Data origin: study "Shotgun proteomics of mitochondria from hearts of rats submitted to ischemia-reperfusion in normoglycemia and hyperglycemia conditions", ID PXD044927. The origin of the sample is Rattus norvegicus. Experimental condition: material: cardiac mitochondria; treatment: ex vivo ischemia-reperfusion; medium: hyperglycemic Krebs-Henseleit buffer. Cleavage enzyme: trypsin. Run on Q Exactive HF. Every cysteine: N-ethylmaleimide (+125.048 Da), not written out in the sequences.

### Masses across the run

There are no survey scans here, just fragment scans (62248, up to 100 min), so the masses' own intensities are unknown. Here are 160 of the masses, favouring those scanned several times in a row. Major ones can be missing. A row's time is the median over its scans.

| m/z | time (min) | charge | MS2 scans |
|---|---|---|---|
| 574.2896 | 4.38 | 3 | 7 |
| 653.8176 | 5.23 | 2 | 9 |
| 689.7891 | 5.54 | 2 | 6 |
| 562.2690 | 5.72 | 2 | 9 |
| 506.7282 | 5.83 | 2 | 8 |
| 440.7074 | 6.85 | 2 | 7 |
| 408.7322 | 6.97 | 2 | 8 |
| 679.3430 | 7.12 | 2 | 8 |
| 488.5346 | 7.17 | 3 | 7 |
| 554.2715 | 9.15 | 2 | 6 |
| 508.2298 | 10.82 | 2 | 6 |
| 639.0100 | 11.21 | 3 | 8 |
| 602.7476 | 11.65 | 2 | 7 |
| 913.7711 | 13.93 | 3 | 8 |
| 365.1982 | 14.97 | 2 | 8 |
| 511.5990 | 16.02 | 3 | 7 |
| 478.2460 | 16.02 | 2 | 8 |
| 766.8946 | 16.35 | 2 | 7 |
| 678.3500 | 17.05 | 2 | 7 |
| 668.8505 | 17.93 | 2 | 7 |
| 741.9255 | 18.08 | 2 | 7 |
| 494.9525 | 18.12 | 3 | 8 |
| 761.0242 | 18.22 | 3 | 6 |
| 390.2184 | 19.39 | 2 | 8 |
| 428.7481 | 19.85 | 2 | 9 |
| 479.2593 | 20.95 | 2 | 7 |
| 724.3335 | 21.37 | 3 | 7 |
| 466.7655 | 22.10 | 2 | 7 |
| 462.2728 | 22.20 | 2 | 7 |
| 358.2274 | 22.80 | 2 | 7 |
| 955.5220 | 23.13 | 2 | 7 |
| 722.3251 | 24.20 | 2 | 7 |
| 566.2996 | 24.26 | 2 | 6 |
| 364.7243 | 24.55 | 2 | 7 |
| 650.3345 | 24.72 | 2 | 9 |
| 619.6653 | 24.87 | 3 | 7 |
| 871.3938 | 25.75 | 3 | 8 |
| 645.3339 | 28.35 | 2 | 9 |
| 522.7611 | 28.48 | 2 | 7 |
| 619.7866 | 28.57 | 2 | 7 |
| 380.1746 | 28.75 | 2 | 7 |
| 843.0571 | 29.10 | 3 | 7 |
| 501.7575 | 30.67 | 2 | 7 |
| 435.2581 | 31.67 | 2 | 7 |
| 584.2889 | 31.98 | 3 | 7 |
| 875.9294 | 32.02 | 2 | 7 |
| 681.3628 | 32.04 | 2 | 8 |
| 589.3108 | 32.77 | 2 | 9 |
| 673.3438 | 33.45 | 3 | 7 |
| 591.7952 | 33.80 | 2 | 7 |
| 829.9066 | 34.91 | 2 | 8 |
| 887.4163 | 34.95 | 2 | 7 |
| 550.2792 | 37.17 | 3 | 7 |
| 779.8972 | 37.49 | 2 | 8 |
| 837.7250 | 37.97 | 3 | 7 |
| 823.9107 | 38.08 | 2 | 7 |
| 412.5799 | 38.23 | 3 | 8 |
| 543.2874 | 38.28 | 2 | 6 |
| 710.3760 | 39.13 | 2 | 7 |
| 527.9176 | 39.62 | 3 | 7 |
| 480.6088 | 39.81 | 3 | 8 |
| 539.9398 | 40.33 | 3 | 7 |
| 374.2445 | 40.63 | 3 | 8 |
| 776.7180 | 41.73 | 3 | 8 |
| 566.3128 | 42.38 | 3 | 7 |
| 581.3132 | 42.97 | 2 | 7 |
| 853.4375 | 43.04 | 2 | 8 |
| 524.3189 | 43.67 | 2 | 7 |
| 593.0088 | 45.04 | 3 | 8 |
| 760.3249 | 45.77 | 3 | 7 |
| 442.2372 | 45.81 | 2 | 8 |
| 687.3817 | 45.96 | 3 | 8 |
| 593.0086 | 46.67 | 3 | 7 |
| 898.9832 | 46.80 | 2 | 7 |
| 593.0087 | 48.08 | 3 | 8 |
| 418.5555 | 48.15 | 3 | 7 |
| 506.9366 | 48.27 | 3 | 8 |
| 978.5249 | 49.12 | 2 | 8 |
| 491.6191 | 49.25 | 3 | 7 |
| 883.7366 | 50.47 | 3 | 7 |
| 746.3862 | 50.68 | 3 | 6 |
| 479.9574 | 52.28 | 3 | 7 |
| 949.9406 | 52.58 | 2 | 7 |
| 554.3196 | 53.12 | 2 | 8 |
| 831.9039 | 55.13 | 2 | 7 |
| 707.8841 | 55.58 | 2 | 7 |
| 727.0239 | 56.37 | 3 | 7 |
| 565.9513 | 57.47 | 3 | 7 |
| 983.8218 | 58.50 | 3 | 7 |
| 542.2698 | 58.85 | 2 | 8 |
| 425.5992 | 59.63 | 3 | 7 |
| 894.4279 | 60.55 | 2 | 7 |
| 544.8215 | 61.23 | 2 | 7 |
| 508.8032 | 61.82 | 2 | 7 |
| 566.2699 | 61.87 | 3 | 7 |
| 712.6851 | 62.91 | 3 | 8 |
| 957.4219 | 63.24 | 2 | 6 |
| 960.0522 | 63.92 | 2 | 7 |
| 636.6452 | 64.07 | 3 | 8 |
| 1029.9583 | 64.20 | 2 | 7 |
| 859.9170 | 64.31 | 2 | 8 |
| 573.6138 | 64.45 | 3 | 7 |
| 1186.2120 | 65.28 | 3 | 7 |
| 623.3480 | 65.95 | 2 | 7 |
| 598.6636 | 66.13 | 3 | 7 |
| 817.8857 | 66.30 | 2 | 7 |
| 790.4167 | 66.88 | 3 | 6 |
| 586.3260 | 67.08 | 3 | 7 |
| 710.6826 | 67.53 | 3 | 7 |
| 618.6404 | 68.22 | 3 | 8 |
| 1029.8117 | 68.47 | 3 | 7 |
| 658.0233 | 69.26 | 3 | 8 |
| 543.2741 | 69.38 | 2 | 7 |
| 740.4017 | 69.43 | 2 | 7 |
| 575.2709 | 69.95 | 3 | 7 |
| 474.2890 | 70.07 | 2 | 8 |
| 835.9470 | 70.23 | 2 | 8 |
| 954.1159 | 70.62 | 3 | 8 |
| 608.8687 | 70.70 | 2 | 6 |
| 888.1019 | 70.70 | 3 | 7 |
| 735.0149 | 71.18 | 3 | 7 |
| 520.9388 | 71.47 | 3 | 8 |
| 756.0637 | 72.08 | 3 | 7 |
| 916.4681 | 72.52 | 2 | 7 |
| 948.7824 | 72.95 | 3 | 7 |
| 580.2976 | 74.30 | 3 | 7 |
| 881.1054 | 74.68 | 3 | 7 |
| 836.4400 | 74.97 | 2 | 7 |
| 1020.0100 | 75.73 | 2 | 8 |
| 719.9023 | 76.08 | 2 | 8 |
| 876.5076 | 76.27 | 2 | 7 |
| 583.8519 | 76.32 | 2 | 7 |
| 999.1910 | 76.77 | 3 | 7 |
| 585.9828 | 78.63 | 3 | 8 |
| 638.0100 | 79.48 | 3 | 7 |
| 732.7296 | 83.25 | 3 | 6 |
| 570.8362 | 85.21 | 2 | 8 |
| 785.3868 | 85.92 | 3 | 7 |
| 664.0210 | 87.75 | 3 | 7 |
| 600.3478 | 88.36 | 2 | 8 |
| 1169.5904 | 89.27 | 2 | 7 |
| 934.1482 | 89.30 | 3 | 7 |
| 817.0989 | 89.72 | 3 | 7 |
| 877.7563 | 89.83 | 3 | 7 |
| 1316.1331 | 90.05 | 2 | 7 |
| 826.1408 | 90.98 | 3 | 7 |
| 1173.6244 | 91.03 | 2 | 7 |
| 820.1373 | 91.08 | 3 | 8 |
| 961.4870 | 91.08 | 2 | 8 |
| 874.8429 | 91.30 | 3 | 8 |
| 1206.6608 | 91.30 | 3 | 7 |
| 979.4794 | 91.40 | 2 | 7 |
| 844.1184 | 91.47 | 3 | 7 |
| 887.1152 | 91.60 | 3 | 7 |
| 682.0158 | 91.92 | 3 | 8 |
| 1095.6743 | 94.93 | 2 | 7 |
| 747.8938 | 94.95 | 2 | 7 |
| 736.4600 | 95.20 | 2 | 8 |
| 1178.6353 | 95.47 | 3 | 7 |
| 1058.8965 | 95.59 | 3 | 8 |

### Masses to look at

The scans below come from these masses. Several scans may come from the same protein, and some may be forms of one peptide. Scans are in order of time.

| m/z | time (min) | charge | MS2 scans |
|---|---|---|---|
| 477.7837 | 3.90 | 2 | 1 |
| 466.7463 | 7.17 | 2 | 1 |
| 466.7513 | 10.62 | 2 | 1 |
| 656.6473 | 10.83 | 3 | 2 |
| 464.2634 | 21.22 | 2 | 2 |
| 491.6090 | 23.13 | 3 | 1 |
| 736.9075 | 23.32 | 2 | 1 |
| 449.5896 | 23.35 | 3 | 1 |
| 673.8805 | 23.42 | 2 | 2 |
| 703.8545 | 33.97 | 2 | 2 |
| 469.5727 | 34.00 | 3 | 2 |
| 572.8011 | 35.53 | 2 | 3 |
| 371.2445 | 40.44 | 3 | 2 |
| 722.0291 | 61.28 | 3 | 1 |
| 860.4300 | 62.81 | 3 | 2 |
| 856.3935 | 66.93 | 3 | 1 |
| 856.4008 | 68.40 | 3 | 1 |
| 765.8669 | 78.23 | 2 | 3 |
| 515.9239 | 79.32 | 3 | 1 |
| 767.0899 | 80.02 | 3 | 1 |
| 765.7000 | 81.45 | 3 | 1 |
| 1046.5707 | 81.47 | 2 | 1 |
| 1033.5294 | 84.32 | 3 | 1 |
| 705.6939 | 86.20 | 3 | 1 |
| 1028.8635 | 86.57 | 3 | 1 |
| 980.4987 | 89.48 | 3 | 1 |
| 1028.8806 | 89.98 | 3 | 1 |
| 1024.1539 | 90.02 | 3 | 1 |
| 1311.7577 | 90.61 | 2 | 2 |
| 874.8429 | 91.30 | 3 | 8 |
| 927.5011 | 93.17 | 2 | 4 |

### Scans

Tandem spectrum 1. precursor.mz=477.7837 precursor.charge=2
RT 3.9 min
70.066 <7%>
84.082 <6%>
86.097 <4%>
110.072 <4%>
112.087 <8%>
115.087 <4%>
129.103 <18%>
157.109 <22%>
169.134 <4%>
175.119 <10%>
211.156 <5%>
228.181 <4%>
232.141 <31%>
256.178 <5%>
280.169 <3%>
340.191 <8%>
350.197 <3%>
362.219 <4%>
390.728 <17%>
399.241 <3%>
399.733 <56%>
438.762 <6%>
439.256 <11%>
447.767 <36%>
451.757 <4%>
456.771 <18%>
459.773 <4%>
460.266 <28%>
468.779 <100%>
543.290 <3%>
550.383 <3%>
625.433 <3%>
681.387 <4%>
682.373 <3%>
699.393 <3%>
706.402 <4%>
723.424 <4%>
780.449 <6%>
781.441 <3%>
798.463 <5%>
Match: RVPVRDGR
Confidence: 0.98
Peak assignments: 70.066 (immonium P) | 112.087 (immonium R-NH3) | 157.109 (y1-H2O) | 175.119 (y1) | 228.181 (a2) | 232.141 (y2) | 256.178 (b2) | 350.197 (y6²⁺) | 362.219 (b6²⁺) | 390.728 (b7²⁺) | 399.733 (y7²⁺) | 468.779 (prec-H2O²⁺) | 681.387 (y6-H2O) | 682.373 (y6-NH3) | 699.393 (y6) | 706.402 (b6-NH3) | 723.424 (b6) | 780.449 (b7) | 781.441 (y7-NH3) | 798.463 (y7)

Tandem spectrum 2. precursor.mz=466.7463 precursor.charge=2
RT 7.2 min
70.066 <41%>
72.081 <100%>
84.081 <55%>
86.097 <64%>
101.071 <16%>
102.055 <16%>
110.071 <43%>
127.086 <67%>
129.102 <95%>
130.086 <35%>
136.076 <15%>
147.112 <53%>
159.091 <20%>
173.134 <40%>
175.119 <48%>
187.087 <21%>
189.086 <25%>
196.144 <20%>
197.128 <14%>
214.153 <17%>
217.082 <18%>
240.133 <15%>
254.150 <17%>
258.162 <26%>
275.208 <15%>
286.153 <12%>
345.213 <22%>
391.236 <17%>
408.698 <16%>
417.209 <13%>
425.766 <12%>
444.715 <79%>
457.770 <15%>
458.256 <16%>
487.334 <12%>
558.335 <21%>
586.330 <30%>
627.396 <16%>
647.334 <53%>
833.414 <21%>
Match: VWDEQKK
Confidence: 0.95
Peak assignments: 72.081 (immonium V) | 84.081 (immonium K-NH3) | 101.071 (immonium Q) | 102.055 (immonium E) | 129.102 (y1-H2O) | 130.086 (y1-NH3) | 147.112 (y1) | 159.091 (immonium W) | 258.162 (a2) | 275.208 (y2) | 286.153 (b2) | 408.698 (y6-NH3²⁺) | 417.209 (y6²⁺) | 647.334 (y5) | 833.414 (y6)

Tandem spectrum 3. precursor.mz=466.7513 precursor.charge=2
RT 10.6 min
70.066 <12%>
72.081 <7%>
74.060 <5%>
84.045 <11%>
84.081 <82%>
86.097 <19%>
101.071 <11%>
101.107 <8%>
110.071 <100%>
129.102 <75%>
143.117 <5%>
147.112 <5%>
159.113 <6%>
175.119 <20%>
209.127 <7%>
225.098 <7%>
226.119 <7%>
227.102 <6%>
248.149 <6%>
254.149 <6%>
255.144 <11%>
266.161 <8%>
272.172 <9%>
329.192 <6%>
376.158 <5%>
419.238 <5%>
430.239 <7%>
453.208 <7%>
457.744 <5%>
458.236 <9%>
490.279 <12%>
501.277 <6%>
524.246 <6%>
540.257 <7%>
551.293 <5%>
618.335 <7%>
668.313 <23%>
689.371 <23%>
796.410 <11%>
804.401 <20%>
Match: KDAQAFPR
Confidence: 0.99
Peak assignments: 70.066 (immonium P) | 84.045 (immonium Q-NH3) | 84.081 (immonium K-NH3) | 101.071 (immonium Q) | 101.107 (a1) | 175.119 (y1) | 226.119 (b2-H2O) | 227.102 (b2-NH3) | 255.144 (y2-NH3) | 272.172 (y2) | 419.238 (y3) | 457.744 (prec-H2O²⁺) | 458.236 (prec-NH3²⁺) | 490.279 (y4) | 618.335 (y5) | 689.371 (y6) | 804.401 (y7)

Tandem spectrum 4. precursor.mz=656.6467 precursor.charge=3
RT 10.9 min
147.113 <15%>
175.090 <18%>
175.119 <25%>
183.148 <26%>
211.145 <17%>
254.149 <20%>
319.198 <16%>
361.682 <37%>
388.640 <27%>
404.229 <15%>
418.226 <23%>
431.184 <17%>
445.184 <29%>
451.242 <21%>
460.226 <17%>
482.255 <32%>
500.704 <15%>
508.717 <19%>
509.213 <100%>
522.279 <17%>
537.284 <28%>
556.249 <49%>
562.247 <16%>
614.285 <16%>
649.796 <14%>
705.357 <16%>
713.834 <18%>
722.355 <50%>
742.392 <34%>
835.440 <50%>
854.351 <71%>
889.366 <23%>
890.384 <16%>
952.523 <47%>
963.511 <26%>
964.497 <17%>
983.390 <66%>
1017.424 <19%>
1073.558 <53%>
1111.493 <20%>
Match: no reliable match

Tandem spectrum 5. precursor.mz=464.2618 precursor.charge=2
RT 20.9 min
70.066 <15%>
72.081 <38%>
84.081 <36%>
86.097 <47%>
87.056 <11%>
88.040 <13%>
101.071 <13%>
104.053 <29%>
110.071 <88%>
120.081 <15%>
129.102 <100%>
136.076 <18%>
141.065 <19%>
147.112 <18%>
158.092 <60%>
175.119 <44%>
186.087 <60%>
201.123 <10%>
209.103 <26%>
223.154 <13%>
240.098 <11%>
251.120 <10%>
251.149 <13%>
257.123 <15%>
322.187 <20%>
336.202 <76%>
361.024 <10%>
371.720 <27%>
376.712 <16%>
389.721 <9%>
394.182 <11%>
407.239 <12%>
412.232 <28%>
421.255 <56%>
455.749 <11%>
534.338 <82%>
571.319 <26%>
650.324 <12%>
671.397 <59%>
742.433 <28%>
Match: NAAHIVFR
Confidence: 0.99
Peak assignments: 72.081 (immonium V) | 86.097 (immonium L/I) | 87.056 (a1) | 110.071 (immonium H) | 120.081 (immonium F) | 158.092 (a2) | 175.119 (y1) | 186.087 (b2) | 209.103 (internal AH) | 223.154 (internal HI-CO) | 240.098 (b3-NH3) | 251.149 (internal HI) | 257.123 (b3) | 322.187 (y2) | 336.202 (y5²⁺) | 371.720 (y6²⁺) | 394.182 (b4) | 407.239 (y7²⁺) | 421.255 (y3) | 455.749 (prec-NH3²⁺) | 534.338 (y4) | 671.397 (y5) | 742.433 (y6)

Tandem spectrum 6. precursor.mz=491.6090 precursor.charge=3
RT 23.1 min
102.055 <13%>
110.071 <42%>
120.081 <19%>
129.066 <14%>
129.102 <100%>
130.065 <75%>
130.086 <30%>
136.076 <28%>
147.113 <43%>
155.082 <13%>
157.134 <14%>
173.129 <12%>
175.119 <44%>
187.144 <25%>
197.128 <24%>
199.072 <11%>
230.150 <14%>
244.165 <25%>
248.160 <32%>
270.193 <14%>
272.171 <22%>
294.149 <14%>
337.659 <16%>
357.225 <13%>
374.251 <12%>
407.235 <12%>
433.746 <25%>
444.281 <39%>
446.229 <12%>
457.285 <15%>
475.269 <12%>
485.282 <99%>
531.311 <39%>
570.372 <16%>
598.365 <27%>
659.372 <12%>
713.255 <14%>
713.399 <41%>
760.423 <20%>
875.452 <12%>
Match: RISQLDTQSPVTK
Confidence: 0.99
Peak assignments: 129.102 (y1-H2O) | 130.086 (y1-NH3) | 147.113 (y1) | 197.128 (internal PV) | 230.150 (y2-H2O) | 248.160 (y2) | 270.193 (b2) | 357.225 (b3) | 444.281 (y4) | 457.285 (a4) | 485.282 (b4) | 531.311 (y5) | 570.372 (a5) | 598.365 (b5) | 659.372 (y6) | 713.399 (b6) | 760.423 (y7) | 875.452 (y8)

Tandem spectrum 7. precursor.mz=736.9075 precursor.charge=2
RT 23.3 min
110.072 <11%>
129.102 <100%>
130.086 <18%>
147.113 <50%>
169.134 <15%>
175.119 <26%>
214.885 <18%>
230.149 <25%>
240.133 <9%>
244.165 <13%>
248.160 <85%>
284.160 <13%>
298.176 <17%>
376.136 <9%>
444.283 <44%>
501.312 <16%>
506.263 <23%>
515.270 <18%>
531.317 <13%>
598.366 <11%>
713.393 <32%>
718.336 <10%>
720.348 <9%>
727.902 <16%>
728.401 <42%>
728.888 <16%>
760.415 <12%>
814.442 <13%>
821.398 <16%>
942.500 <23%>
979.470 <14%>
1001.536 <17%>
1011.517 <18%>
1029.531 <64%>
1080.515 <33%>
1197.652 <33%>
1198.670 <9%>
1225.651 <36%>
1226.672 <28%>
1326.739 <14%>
The same neutral mass as scan 6, at another charge and at about the same time. Shared peaks include scan 6's b5, b6, y1, y2, y4, y5 and y7.
Match: RISQLDTQSPVTK
Confidence: 0.99
Peak assignments: 129.102 (y1-H2O) | 130.086 (y1-NH3) | 147.113 (y1) | 230.149 (y2-H2O) | 248.160 (y2) | 284.160 (internal SPV) | 298.176 (internal PVT) | 444.283 (y4) | 506.263 (b9-H2O²⁺) | 515.270 (b9²⁺) | 531.317 (y5) | 598.366 (b5) | 713.393 (b6) | 727.902 (prec-H2O²⁺) | 760.415 (y7) | 814.442 (b7) | 942.500 (b8) | 1001.536 (a9) | 1011.517 (b9-H2O) | 1029.531 (b9) | 1197.652 (a11) | 1225.651 (b11)

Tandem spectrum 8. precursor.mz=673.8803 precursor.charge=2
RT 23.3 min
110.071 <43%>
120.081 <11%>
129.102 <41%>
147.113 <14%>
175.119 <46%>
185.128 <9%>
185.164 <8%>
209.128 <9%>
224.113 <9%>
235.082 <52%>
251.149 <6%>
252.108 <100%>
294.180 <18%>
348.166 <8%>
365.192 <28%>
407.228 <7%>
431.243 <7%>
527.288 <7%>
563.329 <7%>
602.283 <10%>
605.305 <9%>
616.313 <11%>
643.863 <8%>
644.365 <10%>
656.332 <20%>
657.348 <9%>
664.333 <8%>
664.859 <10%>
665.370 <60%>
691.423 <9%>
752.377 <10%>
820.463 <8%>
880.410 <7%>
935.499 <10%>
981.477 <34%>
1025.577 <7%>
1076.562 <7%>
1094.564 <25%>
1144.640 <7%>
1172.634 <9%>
Match: AALRDEKGALFR
Confidence: 0.99
Peak assignments: 120.081 (immonium F) | 175.119 (y1) | 527.288 (b5) | 563.329 (y5) | 656.332 (b6) | 665.370 (prec-NH3²⁺) | 691.423 (y6) | 820.463 (y7) | 935.499 (y8) | 1025.577 (b10) | 1144.640 (a11) | 1172.634 (b11)
Further peaks fit a co-eluting peptide: NHLTQFSSHFK, 2+, precursor 673.34. Ions: 147.113 (y1) | 252.108 (b2) | 294.180 (y2) | 365.192 (b3) | 605.305 (y5) | 981.477 (y8) | 1094.564 (y9)

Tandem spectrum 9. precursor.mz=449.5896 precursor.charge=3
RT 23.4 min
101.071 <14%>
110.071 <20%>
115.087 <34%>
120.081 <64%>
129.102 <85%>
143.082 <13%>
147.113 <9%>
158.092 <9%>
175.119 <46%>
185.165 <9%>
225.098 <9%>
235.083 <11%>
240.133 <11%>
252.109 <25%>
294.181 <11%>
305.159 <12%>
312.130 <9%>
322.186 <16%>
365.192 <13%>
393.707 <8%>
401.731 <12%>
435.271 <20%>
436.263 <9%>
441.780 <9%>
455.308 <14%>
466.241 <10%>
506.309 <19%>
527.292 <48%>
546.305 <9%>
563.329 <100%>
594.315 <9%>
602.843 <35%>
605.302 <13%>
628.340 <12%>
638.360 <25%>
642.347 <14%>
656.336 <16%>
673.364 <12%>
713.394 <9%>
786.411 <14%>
The same neutral mass as scan 8, at another charge and at about the same time. Recurring here: scan 8's b5, b6, y1 and y5.
Match: AALRDEKGALFR
Confidence: 0.99
Peak assignments: 115.087 (a2) | 120.081 (immonium F) | 143.082 (b2) | 158.092 (y1-NH3) | 175.119 (y1) | 305.159 (y2-NH3) | 322.186 (y2) | 401.731 (y7-H2O²⁺) | 435.271 (y3) | 506.309 (y4) | 527.292 (b5) | 546.305 (y9²⁺) | 563.329 (y5) | 602.843 (y10²⁺) | 628.340 (a6) | 638.360 (y11²⁺) | 656.336 (b6)

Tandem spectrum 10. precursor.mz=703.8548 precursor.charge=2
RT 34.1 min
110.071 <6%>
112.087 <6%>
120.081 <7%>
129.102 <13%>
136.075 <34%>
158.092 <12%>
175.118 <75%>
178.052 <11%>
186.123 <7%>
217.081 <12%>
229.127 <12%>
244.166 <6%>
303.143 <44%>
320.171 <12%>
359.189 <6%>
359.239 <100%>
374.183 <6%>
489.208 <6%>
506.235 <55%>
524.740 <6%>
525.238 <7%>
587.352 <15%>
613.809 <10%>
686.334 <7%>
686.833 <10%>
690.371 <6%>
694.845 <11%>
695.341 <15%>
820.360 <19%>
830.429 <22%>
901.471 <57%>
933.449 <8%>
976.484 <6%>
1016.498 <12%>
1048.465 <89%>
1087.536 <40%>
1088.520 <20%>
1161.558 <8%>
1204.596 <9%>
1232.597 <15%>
Match: YRADAGGELDLAR
Confidence: 0.99
Peak assignments: 112.087 (immonium R-NH3) | 136.075 (immonium Y) | 158.092 (y1-NH3) | 175.118 (y1) | 229.127 (y2-NH3) | 303.143 (b2-NH3) | 320.171 (b2) | 359.239 (y3) | 374.183 (b3-NH3) | 489.208 (b4-NH3) | 506.235 (b4) | 524.740 (b10²⁺) | 525.238 (b10²⁺ isotope) | 587.352 (y5) | 613.809 (y12-NH3²⁺) | 694.845 (prec-H2O²⁺) | 695.341 (prec-NH3²⁺) | 820.360 (b8) | 830.429 (y8) | 901.471 (y9) | 933.449 (b9) | 1016.498 (y10) | 1048.465 (b10) | 1087.536 (y11) | 1161.558 (b11) | 1204.596 (a12) | 1232.597 (b12)

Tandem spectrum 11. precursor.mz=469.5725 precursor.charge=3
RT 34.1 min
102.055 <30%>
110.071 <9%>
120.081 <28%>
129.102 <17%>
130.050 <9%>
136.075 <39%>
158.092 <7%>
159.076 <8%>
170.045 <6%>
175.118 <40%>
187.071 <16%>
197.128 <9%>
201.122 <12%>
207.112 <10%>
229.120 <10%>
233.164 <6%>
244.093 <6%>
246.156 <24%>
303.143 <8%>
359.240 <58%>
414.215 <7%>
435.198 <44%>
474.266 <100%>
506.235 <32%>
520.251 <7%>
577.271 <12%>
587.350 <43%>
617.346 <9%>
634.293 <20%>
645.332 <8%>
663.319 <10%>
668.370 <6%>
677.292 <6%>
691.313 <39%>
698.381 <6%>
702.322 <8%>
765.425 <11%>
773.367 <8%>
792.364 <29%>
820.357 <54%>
The same neutral mass as scan 10, in a different charge state and at about the same time. Shared peaks include that scan's b4, b8, y1, y3 and y5.
Match: YRADAGGELDLAR
Confidence: 0.99
Peak assignments: 102.055 (immonium E) | 136.075 (immonium Y) | 158.092 (y1-NH3) | 159.076 (internal AD-CO) | 175.118 (y1) | 187.071 (internal AD) | 201.122 (internal LD-CO) | 229.120 (internal LD) | 244.093 (internal DAG) | 246.156 (y2) | 303.143 (b2-NH3) | 359.240 (y3) | 474.266 (y4) | 506.235 (b4) | 577.271 (b5) | 587.350 (y5) | 634.293 (b6) | 663.319 (a7) | 691.313 (b7) | 698.381 (y6-H2O) | 792.364 (a8) | 820.357 (b8)

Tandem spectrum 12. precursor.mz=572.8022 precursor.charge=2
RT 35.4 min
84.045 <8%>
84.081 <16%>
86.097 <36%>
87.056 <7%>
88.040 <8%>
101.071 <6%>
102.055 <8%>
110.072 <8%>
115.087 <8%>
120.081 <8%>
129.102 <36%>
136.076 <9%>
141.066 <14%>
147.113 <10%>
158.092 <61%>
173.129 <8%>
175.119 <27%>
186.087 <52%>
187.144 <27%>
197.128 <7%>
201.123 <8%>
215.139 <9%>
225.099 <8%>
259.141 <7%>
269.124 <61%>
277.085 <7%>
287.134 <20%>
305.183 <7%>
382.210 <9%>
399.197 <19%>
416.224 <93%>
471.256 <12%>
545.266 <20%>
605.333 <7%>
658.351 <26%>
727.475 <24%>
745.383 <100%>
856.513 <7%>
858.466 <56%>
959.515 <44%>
Match: NATLSLEPGSR
Confidence: 0.99
Peak assignments: 84.045 (immonium E-H2O) | 86.097 (immonium L/I) | 87.056 (a1) | 102.055 (immonium E) | 158.092 (a2) | 173.129 (internal LS-CO) | 175.119 (y1) | 186.087 (b2) | 187.144 (internal TL-CO) | 197.128 (internal TL-H2O) | 201.123 (internal LS) | 215.139 (internal TL) | 259.141 (a3) | 269.124 (b3-H2O) | 287.134 (b3) | 382.210 (b4-H2O) | 399.197 (y4-NH3) | 416.224 (y4) | 471.256 (y9-H2O²⁺) | 545.266 (y5) | 658.351 (y6) | 745.383 (y7) | 858.466 (y8) | 959.515 (y9)

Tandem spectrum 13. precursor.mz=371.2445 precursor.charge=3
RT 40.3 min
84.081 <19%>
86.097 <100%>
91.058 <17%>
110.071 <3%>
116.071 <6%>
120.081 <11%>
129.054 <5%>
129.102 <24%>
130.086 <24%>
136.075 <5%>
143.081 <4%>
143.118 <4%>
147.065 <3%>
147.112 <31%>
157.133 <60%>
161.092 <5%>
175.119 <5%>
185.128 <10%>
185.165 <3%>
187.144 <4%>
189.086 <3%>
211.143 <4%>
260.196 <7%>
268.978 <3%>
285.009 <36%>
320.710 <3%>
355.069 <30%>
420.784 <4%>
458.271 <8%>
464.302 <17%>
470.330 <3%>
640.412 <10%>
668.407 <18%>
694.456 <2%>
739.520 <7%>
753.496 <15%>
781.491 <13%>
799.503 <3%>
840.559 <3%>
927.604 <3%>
Match: ALSTLRPLLK
Confidence: 0.99
Peak assignments: 84.081 (immonium K-NH3) | 86.097 (immonium L/I) | 129.102 (y1-H2O) | 130.086 (y1-NH3) | 147.112 (y1) | 157.133 (a2) | 161.092 (internal ST-CO) | 185.128 (b2) | 187.144 (y3²⁺) | 189.086 (internal ST) | 211.143 (internal PL) | 260.196 (y2) | 420.784 (y7²⁺) | 458.271 (internal STLR) | 464.302 (y8²⁺) | 470.330 (y4) | 739.520 (y6) | 840.559 (y7) | 927.604 (y8)

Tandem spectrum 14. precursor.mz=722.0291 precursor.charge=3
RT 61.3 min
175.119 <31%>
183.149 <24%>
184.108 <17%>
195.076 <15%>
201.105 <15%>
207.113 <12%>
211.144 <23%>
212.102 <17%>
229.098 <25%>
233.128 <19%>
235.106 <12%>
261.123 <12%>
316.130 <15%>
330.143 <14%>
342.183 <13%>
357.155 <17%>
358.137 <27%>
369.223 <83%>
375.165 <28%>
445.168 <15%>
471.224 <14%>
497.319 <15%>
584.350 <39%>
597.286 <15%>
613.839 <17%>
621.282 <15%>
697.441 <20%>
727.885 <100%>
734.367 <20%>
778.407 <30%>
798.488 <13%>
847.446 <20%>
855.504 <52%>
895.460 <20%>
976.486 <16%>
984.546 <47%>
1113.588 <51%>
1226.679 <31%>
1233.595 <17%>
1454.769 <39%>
Match: NPYSFTPMLEEGTLSKPPR
Confidence: 0.99
Peak assignments: 175.119 (y1) | 184.108 (a2) | 195.076 (b2-NH3) | 201.105 (internal PM-CO) | 207.113 (internal SF-CO) | 212.102 (b2) | 229.098 (internal PM) | 233.128 (internal PY-CO) | 235.106 (internal SF) | 261.123 (internal PY) | 342.183 (internal PML) | 357.155 (b3-H2O) | 358.137 (b3-NH3) | 369.223 (y3) | 375.165 (b3) | 445.168 (b4-NH3) | 471.224 (internal PMLE) | 497.319 (y4) | 584.350 (y5) | 613.839 (y11²⁺) | 697.441 (y6) | 727.885 (y13²⁺) | 778.407 (y14²⁺) | 798.488 (y7) | 855.504 (y8) | 895.460 (y16²⁺) | 984.546 (y9) | 1113.588 (y10) | 1226.679 (y11) | 1454.769 (y13)

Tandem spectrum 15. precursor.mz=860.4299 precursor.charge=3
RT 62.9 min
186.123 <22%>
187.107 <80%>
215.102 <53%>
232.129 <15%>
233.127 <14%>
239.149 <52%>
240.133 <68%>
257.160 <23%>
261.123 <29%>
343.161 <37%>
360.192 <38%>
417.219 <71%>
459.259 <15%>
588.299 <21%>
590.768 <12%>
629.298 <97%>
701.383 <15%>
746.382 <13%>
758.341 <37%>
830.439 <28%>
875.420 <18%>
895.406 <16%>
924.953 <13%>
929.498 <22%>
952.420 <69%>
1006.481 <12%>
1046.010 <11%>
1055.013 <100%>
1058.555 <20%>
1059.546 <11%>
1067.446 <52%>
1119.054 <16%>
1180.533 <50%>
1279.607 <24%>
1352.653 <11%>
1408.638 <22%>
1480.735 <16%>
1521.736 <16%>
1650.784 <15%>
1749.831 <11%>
Match: DVQKPYVVELEVLDGHEPDGGQR
Confidence: 0.99
Peak assignments: 187.107 (a2) | 215.102 (b2) | 233.127 (internal PY-CO) | 257.160 (internal QK) | 261.123 (internal PY) | 343.161 (b3) | 360.192 (internal PYV) | 417.219 (y4) | 459.259 (internal PYVV) | 588.299 (internal PYVVE) | 590.768 (y11²⁺) | 629.298 (y6) | 701.383 (internal PYVVEL) | 758.341 (y7) | 830.439 (b7) | 875.420 (y16²⁺) | 895.406 (y8) | 924.953 (y17²⁺) | 929.498 (b8) | 952.420 (y9) | 1006.481 (y18²⁺) | 1046.010 (y19-H2O²⁺) | 1055.013 (y19²⁺) | 1058.555 (b9) | 1067.446 (y10) | 1119.054 (y20²⁺) | 1180.533 (y11) | 1279.607 (y12) | 1408.638 (y13) | 1521.736 (y14) | 1650.784 (y15) | 1749.831 (y16)

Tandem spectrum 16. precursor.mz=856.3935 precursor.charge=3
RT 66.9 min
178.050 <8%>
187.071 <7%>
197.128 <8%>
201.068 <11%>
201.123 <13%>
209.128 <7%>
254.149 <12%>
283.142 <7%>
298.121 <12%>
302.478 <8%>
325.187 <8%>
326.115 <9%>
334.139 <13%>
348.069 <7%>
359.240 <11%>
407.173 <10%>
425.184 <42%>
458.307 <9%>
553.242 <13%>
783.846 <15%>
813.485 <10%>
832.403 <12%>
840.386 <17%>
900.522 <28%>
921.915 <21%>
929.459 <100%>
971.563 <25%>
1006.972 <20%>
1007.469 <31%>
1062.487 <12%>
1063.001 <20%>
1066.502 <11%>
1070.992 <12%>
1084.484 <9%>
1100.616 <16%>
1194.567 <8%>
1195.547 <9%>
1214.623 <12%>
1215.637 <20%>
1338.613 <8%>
Match: CPVQGLYLCGSGAHPGGGVMGAAGR selected as M+2
Confidence: 0.85
Peak assignments: 197.128 (internal PV) | 201.068 (a1) | 298.121 (a2) | 325.187 (internal PVQ) | 326.115 (b2) | 407.173 (b3-H2O) | 425.184 (b3) | 553.242 (b4) | 783.846 (y17²⁺) | 832.403 (y10) | 840.386 (y18²⁺) | 921.915 (y19²⁺) | 929.459 (y11) | 1006.972 (y21²⁺) | 1007.469 (y21²⁺ isotope) | 1062.487 (y22-NH3²⁺) | 1066.502 (y12) | 1070.992 (y22²⁺) | 1194.567 (y14) | 1338.613 (y16)

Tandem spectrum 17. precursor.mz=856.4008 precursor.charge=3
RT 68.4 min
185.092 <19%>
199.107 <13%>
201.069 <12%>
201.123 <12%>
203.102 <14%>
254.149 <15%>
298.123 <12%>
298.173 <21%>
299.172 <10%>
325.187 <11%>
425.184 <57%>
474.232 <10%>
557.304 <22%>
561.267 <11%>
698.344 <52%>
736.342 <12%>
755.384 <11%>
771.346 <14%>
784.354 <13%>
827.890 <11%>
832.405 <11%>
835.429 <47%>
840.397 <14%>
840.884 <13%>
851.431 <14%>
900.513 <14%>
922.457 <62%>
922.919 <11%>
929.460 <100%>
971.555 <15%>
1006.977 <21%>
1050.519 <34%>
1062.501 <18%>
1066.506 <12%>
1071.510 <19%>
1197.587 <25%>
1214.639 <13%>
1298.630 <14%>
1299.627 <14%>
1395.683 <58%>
Match: CPVQGLYLCGSGAHPGGGVMGAAGR selected as M+2
Confidence: 0.90
Peak assignments: 201.069 (a1) | 298.123 (a2) | 299.172 (internal QGL) | 325.187 (internal PVQ) | 425.184 (b3) | 832.405 (y10) | 840.397 (y18²⁺) | 929.460 (y11) | 1006.977 (y21²⁺) | 1062.501 (y22-NH3²⁺) | 1066.506 (y12)

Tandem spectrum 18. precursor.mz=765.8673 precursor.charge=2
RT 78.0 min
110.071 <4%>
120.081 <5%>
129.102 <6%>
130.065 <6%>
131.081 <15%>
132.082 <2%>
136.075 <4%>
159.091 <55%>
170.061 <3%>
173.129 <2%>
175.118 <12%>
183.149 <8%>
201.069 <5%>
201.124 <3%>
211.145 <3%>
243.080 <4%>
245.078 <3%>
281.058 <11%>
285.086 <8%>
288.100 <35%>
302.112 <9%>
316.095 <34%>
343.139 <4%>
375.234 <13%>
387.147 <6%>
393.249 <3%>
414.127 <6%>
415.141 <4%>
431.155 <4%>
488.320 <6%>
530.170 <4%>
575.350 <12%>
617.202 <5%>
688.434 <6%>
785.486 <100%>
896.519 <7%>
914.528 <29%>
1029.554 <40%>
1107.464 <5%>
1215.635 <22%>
Match: SCWDEPLSITVR
Confidence: 0.99
Peak assignments: 159.091 (immonium W) | 173.129 (internal LS-CO) | 175.118 (y1) | 183.149 (internal PL-CO) | 201.124 (internal LS) | 211.145 (internal PL) | 245.078 (internal DE) | 288.100 (a2) | 302.112 (internal WD) | 316.095 (b2) | 375.234 (y3) | 387.147 (internal CW-CO) | 393.249 (y7²⁺) | 415.141 (internal CW) | 431.155 (internal WDE) | 488.320 (y4) | 530.170 (internal CWD) | 575.350 (y5) | 617.202 (b4) | 688.434 (y6) | 785.486 (y7) | 896.519 (y8-H2O) | 914.528 (y8) | 1029.554 (y9) | 1215.635 (y10)

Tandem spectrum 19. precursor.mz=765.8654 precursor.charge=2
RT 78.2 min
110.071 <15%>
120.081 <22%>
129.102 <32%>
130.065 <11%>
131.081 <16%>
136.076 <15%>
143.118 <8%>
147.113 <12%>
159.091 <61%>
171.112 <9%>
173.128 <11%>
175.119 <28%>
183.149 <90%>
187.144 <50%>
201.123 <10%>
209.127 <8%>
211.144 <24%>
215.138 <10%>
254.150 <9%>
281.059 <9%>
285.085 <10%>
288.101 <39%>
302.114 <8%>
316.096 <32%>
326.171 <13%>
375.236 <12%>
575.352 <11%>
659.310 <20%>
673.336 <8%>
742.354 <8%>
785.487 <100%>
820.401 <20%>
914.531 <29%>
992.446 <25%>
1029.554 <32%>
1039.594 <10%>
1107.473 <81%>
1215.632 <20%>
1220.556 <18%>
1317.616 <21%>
Same precursor as scan 18 and at about the same time. Recurring here: scan 18's b2, y1, y3, y5, y7, y8, y9 and y10.
Match: SCWDEPLSITVR
Confidence: 0.99
Peak assignments: 159.091 (immonium W) | 175.119 (y1) | 288.101 (a2) | 316.096 (b2) | 375.236 (y3) | 575.352 (y5) | 785.487 (y7) | 914.531 (y8) | 1029.554 (y9) | 1215.632 (y10)
Further peaks fit a co-eluting peptide: TIPIDGDFFSYTR, 2+, precursor 766.37. Ions: 215.138 (b2) | 820.401 (y6) | 992.446 (y8) | 1107.473 (y9) | 1220.556 (y10) | 1317.616 (y11)

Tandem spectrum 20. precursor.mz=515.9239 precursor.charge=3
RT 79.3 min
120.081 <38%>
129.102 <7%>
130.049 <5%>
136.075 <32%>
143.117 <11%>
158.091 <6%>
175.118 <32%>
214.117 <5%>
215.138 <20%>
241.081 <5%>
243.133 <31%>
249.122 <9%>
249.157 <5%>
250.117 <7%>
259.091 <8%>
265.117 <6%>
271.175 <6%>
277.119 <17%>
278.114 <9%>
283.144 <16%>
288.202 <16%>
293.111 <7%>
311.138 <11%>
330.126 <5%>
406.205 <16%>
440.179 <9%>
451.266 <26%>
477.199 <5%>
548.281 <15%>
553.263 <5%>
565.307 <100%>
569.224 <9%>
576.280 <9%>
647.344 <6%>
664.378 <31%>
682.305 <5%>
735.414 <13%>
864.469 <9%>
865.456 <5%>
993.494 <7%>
Match: IEYFEEAVNYLR
Confidence: 0.99
Peak assignments: 120.081 (immonium F) | 136.075 (immonium Y) | 158.091 (y1-NH3) | 175.118 (y1) | 214.117 (internal VN) | 215.138 (a2) | 241.081 (internal EE-H2O) | 243.133 (b2) | 249.122 (internal FE-CO) | 250.117 (internal NY-CO) | 259.091 (internal EE) | 265.117 (internal EY-CO) | 271.175 (y2-NH3) | 277.119 (internal FE) | 278.114 (internal NY) | 283.144 (internal YF-CO) | 288.202 (y2) | 293.111 (internal EY) | 311.138 (internal YF) | 330.126 (internal EEA) | 440.179 (internal EYF) | 451.266 (y3) | 477.199 (internal FEEA) | 548.281 (y4-NH3) | 553.263 (b4) | 565.307 (y4) | 569.224 (internal EYFE) | 647.344 (y5-NH3) | 664.378 (y5) | 682.305 (b5) | 735.414 (y6) | 993.494 (y8)

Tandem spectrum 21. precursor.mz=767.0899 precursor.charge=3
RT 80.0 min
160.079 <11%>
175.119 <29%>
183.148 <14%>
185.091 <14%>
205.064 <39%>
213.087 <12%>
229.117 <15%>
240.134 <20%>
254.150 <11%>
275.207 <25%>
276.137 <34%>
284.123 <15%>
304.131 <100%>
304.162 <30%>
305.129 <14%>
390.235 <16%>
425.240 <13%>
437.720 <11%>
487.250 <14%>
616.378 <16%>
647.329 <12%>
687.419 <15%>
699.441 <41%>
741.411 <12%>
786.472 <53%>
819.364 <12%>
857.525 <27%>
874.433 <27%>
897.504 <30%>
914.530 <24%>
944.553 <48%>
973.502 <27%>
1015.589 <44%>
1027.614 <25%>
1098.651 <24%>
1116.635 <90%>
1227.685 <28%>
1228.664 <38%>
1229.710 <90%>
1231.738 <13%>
Match: MTKDGLLDVVEALQSPLVDKK
Confidence: 0.99
Peak assignments: 275.207 (y2) | 390.235 (y3) | 425.240 (internal PLVD) | 437.720 (b8²⁺) | 487.250 (b9²⁺) | 699.441 (y6) | 786.472 (y7) | 874.433 (b8) | 897.504 (y8-NH3) | 914.530 (y8) | 973.502 (b9) | 1027.614 (y9) | 1098.651 (y10) | 1227.685 (y11)

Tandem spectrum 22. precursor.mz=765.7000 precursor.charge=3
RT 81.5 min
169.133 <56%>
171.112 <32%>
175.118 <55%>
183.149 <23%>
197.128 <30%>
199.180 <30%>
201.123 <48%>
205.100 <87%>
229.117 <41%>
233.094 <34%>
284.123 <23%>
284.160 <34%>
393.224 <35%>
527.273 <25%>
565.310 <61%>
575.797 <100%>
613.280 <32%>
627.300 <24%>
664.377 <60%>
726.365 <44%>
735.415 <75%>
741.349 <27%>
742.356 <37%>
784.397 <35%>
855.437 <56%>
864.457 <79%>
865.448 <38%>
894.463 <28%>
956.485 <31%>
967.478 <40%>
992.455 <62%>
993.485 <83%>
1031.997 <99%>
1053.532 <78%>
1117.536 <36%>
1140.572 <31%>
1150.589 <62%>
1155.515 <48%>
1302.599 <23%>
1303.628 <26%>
Compared with scan 20, this peptide measures about 749.33 Da heavier. Shared peaks include that scan's y1, y4, y5 and y6. Shifted by that mass: scan 20's b2 to 992.455 (b8 here).
Match: TMETMRIEYFEEAVNYLR
Confidence: 0.99
Peak assignments: 171.112 (internal AV) | 175.118 (y1) | 205.100 (a2) | 233.094 (b2) | 565.310 (y4) | 664.377 (y5) | 735.415 (y6) | 864.457 (y7) | 967.478 (y15²⁺) | 992.455 (b8) | 1031.997 (y16²⁺) | 1140.572 (y9) | 1155.515 (b9) | 1303.628 (y10)

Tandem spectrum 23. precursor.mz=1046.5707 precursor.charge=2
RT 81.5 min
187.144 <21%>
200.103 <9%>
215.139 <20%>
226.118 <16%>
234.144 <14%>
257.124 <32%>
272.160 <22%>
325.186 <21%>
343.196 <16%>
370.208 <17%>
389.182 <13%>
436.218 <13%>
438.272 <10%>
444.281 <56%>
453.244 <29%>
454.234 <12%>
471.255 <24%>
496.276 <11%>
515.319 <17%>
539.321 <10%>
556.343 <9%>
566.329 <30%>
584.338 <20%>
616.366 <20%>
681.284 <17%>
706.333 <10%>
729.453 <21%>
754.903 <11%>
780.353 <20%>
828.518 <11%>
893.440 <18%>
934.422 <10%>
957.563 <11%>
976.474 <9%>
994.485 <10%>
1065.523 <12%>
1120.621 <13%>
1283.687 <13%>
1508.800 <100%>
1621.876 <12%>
Match: TLGAQLPQYYEVLTAPISK
Confidence: 0.99
Peak assignments: 187.144 (a2) | 200.103 (internal AQ) | 215.139 (b2) | 226.118 (internal PQ) | 234.144 (y2) | 257.124 (internal GAQ) | 272.160 (b3) | 325.186 (b4-H2O) | 343.196 (b4) | 370.208 (internal LGAQ) | 389.182 (internal PQY) | 444.281 (y4) | 453.244 (b5-H2O) | 471.255 (b5) | 515.319 (y5) | 556.343 (a6) | 566.329 (b6-H2O) | 584.338 (b6) | 616.366 (y6) | 681.284 (internal PQYYE) | 729.453 (y7) | 754.903 (y13²⁺) | 780.353 (internal PQYYEV) | 828.518 (y8) | 957.563 (y9) | 1120.621 (y10) | 1283.687 (y11) | 1508.800 (y13) | 1621.876 (y14)

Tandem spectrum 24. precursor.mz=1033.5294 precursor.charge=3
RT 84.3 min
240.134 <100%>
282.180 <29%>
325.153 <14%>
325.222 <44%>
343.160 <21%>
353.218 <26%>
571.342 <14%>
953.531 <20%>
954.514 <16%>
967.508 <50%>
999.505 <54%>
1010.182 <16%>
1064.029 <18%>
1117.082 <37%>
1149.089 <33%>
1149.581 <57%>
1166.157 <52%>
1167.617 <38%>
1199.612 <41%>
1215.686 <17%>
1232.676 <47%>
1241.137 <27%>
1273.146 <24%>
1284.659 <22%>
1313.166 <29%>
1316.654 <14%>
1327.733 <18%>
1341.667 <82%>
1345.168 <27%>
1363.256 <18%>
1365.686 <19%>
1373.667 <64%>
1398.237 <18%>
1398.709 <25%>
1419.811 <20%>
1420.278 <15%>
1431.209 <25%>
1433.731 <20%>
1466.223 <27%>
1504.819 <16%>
Match: APALGGSFTGLEPM(ox)GLIWAMEPERPLWR
Confidence: 0.70
Also possible: APALGGSFTGLEPMGLIWAM(ox)EPERPLWR (prob. 0.20)
The fragments leave the site open.
Peak assignments, taking the likeliest candidate: 240.134 (b3) | 282.180 (internal PAL) | 325.222 (a4) | 353.218 (b4) | 571.342 (y4) | 953.531 (y7) | 954.514 (b11-H2O) | 967.508 (y16-CH4SO²⁺) | 999.505 (y16²⁺) | 1064.029 (y17²⁺) | 1117.082 (y19-CH4SO²⁺) | 1149.089 (y19²⁺) | 1149.581 (y19²⁺ isotope) | 1199.612 (y20²⁺) | 1241.137 (y21-CH4SO²⁺) | 1273.146 (y21²⁺) | 1284.659 (y10) | 1313.166 (b25²⁺) | 1316.654 (y22²⁺) | 1345.168 (y23²⁺) | 1373.667 (y24²⁺)

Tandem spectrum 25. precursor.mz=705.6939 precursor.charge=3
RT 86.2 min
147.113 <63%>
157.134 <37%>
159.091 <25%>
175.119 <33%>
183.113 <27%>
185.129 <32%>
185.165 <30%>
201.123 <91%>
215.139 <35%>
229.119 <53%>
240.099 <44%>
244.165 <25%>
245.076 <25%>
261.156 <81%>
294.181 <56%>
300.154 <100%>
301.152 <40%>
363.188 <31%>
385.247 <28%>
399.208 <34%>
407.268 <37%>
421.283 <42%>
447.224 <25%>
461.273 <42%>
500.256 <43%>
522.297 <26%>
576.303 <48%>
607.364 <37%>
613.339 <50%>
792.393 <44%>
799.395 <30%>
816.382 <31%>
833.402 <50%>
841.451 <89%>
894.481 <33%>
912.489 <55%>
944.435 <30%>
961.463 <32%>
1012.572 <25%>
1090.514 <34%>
Match: TPMGIILDALEQQEDSINK
Confidence: 0.99
Peak assignments: 147.113 (y1) | 157.134 (internal AL-CO) | 183.113 (internal SI-H2O) | 185.129 (internal AL) | 201.123 (internal SI) | 229.119 (internal LD) | 245.076 (internal ED) | 261.156 (y2) | 300.154 (internal LDA) | 399.208 (internal PMGI) | 461.273 (y4) | 500.256 (b5) | 576.303 (y5) | 613.339 (b6) | 816.382 (y7-NH3) | 833.402 (y7) | 841.451 (b8) | 894.481 (b9-H2O) | 912.489 (b9) | 944.435 (y8-NH3) | 961.463 (y8) | 1090.514 (y9)

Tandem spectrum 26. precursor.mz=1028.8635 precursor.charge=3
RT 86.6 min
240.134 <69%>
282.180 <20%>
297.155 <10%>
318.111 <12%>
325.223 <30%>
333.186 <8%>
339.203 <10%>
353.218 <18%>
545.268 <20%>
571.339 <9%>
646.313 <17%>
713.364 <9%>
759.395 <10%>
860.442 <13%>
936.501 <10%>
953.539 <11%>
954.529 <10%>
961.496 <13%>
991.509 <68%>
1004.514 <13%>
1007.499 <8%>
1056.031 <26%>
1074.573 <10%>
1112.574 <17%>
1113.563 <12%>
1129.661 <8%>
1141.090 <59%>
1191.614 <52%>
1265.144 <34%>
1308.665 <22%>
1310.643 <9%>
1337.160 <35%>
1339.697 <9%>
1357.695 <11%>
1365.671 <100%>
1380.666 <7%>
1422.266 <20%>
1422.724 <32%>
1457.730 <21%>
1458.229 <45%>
Match: APALGGSFTGLEPMGLIWAMEPERPLWR selected as M+2
Confidence: 0.90
Peak assignments: 240.134 (b3) | 282.180 (internal PAL) | 325.223 (a4) | 339.203 (internal PALG) | 353.218 (b4) | 571.339 (y4) | 936.501 (y7-NH3) | 953.539 (y7) | 991.509 (y16²⁺) | 1004.514 (y27³⁺) | 1056.031 (y17²⁺) | 1112.574 (y18²⁺) | 1141.090 (y19²⁺) | 1191.614 (y20²⁺) | 1265.144 (y21²⁺) | 1308.665 (y22²⁺) | 1337.160 (y23²⁺) | 1365.671 (y24²⁺) | 1457.730 (y26²⁺) | 1458.229 (y26²⁺ isotope)

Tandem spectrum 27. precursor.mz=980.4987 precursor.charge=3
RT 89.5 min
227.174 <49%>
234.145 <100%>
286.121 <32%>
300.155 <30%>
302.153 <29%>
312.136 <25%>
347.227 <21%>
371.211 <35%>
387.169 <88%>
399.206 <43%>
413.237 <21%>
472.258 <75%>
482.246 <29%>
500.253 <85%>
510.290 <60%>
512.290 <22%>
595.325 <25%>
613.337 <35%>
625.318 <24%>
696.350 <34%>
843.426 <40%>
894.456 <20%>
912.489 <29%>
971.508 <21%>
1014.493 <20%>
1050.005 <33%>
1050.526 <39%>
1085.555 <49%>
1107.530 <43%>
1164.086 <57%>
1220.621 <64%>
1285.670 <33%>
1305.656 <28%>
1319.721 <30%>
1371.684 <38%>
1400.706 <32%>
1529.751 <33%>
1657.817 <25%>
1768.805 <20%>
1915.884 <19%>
Relative to scan 25, the neutral mass is about 824.41 Da heavier. Recurring here: scan 25's b5, b6 and b9. Shifted by that mass: that scan's y1 to 971.508 (y8 here), y2 to 1085.555 (y9 here), y4 to 1285.670 (y11 here), y5 to 1400.706 (y12 here), y7 to 1657.817 (y14 here).
Match: TPMGIILDALEQQEDSINKFADYISK
Confidence: 0.99
Peak assignments: 227.174 (internal II) | 234.145 (y2) | 286.121 (internal PMG) | 300.155 (internal LDA) | 302.153 (a3) | 312.136 (b3-H2O) | 347.227 (y3) | 387.169 (b4) | 399.206 (internal PMGI) | 413.237 (internal ILDA) | 472.258 (a5) | 482.246 (b5-H2O) | 500.253 (b5) | 510.290 (y4) | 512.290 (internal PMGII) | 595.325 (b6-H2O) | 613.337 (b6) | 625.318 (y5) | 696.350 (y6) | 843.426 (y7) | 912.489 (b9) | 971.508 (y8) | 1014.493 (y17²⁺) | 1050.005 (y18²⁺) | 1085.555 (y9) | 1107.530 (y19²⁺) | 1164.086 (y20²⁺) | 1220.621 (y21²⁺) | 1285.670 (y11) | 1305.656 (y23²⁺) | 1400.706 (y12) | 1529.751 (y13) | 1657.817 (y14) | 1768.805 (y15-NH3)

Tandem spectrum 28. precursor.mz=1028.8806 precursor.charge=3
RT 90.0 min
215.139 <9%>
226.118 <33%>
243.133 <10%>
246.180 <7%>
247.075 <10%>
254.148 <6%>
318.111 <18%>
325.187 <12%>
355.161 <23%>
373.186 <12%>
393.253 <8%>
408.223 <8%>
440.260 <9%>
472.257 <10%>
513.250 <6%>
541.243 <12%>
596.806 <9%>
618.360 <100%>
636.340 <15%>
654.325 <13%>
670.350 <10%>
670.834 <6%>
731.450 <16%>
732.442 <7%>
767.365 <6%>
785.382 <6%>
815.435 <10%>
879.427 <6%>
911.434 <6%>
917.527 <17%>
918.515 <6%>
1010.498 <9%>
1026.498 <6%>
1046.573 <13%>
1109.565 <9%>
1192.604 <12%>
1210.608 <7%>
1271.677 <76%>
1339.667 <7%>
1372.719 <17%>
Match: VVLSCASPQVTFLELTPQEWLPGAFVK
Confidence: 0.90
Peak assignments: 215.139 (internal LT) | 226.118 (internal PQ) | 243.133 (internal LE) | 246.180 (y2) | 325.187 (internal PQV) | 355.161 (internal PQE) | 373.186 (internal PGAF) | 393.253 (y3) | 472.257 (internal PGAFV) | 541.243 (internal PQEW) | 618.360 (y6) | 636.340 (y11²⁺) | 654.325 (internal PQEWL) | 731.450 (y7) | 767.365 (b7-H2O) | 785.382 (b7) | 917.527 (y8) | 1010.498 (b9) | 1046.573 (y9) | 1109.565 (b10) | 1192.604 (b11-H2O) | 1210.608 (b11) | 1271.677 (y11) | 1339.667 (b12-H2O) | 1372.719 (y12)

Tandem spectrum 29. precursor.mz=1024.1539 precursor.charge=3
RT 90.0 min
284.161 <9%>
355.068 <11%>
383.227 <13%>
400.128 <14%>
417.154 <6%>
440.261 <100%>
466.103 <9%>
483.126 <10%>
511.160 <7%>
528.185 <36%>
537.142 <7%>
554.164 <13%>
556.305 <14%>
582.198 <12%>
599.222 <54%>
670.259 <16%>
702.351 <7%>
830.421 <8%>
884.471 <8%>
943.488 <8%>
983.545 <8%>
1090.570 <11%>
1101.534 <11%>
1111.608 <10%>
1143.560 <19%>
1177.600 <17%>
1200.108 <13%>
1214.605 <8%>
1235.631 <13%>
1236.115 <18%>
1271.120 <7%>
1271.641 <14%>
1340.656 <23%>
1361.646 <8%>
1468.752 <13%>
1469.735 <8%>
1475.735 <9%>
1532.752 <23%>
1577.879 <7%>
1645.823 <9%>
Match: CGNQAAIMELDDTLKYSFLQFDPAPR selected as M+2
Confidence: 0.99
Peak assignments: 400.128 (b3) | 440.261 (y4) | 511.160 (b4-NH3) | 528.185 (b4) | 582.198 (b5-NH3) | 599.222 (b5) | 670.259 (b6) | 702.351 (y6) | 830.421 (y7) | 943.488 (y8) | 1090.570 (y9) | 1143.560 (y19²⁺) | 1177.600 (y10) | 1200.108 (y20²⁺) | 1235.631 (y21²⁺) | 1271.120 (y22²⁺) | 1340.656 (y11) | 1468.752 (y12)

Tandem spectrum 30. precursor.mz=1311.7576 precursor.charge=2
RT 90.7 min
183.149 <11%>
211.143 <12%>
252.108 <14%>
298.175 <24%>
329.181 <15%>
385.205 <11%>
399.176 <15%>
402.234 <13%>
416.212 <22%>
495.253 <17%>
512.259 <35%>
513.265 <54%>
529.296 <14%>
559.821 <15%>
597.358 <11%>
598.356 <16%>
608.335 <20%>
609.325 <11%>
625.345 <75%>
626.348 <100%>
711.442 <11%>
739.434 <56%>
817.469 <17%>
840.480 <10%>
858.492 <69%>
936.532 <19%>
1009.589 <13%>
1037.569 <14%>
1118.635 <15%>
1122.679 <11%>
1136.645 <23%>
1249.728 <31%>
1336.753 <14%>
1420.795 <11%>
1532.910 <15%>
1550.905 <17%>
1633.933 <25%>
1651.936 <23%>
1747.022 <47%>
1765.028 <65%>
Match: HNFILPTLTVLSTLTLPLSSQLIT
Confidence: 0.99
Peak assignments: 183.149 (internal LP-CO) | 211.143 (internal LP) | 252.108 (b2) | 298.175 (internal PLS) | 329.181 (internal SQL) | 385.205 (internal PLSS) | 399.176 (b3) | 416.212 (internal LSSQ) | 512.259 (b4) | 513.265 (internal PLSSQ) | 625.345 (b5) | 626.348 (internal PLSSQL) | 817.469 (b15-H2O²⁺) | 840.480 (y8-H2O) | 858.492 (y8) | 936.532 (b8) | 1037.569 (b9) | 1118.635 (b10-H2O) | 1136.645 (b10) | 1249.728 (b11) | 1336.753 (b12) | 1420.795 (b13-NH3) | 1532.910 (b14-H2O) | 1550.905 (b14) | 1633.933 (b15-H2O) | 1651.936 (b15) | 1747.022 (b16-H2O) | 1765.028 (b16)

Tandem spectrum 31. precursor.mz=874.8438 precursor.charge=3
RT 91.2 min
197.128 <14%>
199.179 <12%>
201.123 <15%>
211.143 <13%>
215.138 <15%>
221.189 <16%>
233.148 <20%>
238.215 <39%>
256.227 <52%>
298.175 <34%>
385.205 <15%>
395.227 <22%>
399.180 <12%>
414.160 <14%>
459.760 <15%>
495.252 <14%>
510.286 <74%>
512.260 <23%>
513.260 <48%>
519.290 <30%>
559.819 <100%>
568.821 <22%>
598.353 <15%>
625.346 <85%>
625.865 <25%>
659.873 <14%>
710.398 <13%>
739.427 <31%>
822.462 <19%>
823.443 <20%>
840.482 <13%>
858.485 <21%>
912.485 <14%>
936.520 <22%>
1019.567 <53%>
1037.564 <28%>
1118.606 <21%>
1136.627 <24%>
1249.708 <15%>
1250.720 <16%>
Same neutral mass as scan 30, in a different charge state and at about the same time. Shared peaks include scan 30's b3, b4, b5, b8, b9, b10, b11 and y8.
Match: HNFILPTLTVLSTLTLPLSSQLIT
Confidence: 0.90
Peak assignments: 201.123 (internal TV) | 211.143 (internal LP) | 215.138 (y2-H2O) | 233.148 (y2) | 298.175 (internal PLS) | 385.205 (internal PLSS) | 399.180 (b3) | 459.760 (b8-H2O²⁺) | 510.286 (b9-H2O²⁺) | 512.260 (b4) | 513.260 (internal PLSSQ) | 519.290 (b9²⁺) | 559.819 (b10-H2O²⁺) | 568.821 (b10²⁺) | 625.346 (b5) | 659.873 (b12-H2O²⁺) | 710.398 (b13-H2O²⁺) | 823.443 (b7) | 840.482 (y8-H2O) | 858.485 (y8) | 936.520 (b8) | 1019.567 (b9-H2O) | 1037.564 (b9) | 1118.606 (b10-H2O) | 1136.627 (b10) | 1249.708 (b11) | 1250.720 (b11 isotope)

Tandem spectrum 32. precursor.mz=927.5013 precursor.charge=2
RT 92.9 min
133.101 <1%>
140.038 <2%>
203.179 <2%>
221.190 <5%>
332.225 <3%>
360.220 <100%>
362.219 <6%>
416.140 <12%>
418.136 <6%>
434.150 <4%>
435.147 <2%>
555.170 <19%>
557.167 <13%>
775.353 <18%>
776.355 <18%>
Match: unknown

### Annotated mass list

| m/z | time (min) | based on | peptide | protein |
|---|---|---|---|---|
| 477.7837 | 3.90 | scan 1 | RVPVRDGR | Acot2 |
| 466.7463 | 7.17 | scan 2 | VWDEQKK | Pyroxd2 |
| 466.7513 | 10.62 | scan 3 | KDAQAFPR | Pyroxd2 |
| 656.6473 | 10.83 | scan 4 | unassigned | - |
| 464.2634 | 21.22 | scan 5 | NAAHIVFR | Pyroxd2 |
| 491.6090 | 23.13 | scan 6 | RISQLDTQSPVTK | Pyroxd2 |
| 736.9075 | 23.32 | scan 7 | RISQLDTQSPVTK | Pyroxd2 |
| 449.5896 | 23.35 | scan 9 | AALRDEKGALFR | Acot2 (or a close relative) |
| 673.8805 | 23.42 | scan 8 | AALRDEKGALFR | Acot2 (or a close relative) |
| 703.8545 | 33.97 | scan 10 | YRADAGGELDLAR | Acot2 |
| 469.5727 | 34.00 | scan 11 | YRADAGGELDLAR | Acot2 |
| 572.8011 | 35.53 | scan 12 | NATLSLEPGSR | Acot2 |
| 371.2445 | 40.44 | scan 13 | ALSTLRPLLK | Pyroxd2 |
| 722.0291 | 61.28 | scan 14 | NPYSFTPMLEEGTLSKPPR | Pyroxd2 |
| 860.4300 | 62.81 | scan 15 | DVQKPYVVELEVLDGHEPDGGQR | Acot2 |
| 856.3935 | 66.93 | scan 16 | CPVQGLYLCGSGAHPGGGVMGAAGR selected as M+2 | Pyroxd2 |
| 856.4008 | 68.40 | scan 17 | CPVQGLYLCGSGAHPGGGVMGAAGR selected as M+2 | Pyroxd2 |
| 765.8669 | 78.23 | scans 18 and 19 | SCWDEPLSITVR | Acot2 (or a close relative) |
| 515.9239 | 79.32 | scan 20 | IEYFEEAVNYLR | Acot2 (or a close relative) |
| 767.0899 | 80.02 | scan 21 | MTKDGLLDVVEALQSPLVDKK | Acot2 |
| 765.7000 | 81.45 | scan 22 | TMETMRIEYFEEAVNYLR | Acot2 (or a close relative) |
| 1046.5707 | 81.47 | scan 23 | TLGAQLPQYYEVLTAPISK | Pyroxd2 |
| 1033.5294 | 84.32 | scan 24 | APALGGSFTGLEPM(ox)GLIWAMEPERPLWR (site uncertain) | Acot2 |
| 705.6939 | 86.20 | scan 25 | TPMGIILDALEQQEDSINK | Arl6ip5 |
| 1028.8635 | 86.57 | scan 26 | APALGGSFTGLEPMGLIWAMEPERPLWR selected as M+2 | Acot2 |
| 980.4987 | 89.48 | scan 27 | TPMGIILDALEQQEDSINKFADYISK | Arl6ip5 |
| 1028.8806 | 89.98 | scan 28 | VVLSCASPQVTFLELTPQEWLPGAFVK | Pyroxd2 |
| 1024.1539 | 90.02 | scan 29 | CGNQAAIMELDDTLKYSFLQFDPAPR selected as M+2 | Ppp2ca (or a close relative) |
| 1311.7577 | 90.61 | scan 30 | HNFILPTLTVLSTLTLPLSSQLIT | ND2 |
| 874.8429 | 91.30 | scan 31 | HNFILPTLTVLSTLTLPLSSQLIT | ND2 |
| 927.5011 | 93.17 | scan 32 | unassigned | - |

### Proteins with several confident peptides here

- Scans 1, 8, 9, 10, 11, 12, 15, 18, 19, 20, 21, 22, 24 and 26: 10 peptides of Acyl-coenzyme A thioesterase 2, mitochondrial (Acot2, O55171). These scans cover residues 43-65, 77-88, 93-133, 138-160, 177-184, 240-257 and 325-345 of its 453 residues. 4 of the peptides could also come from a close relative.
- Scans 2, 3, 5, 6, 7, 13, 14, 16, 17, 23 and 28: 9 peptides of Pyridine nucleotide-disulfide oxidoreductase domain-containing protein 2 (Pyroxd2, Q68FT3). These scans cover residues 115-133, 154-161, 198-207, 211-229, 337-376, 470-476 and 544-576 of its 581 residues.
- Scans 25 and 27: 2 peptides of PRA1 family protein 3 (Arl6ip5, Q9ES40). These scans cover residues 160-185 of its 188 residues.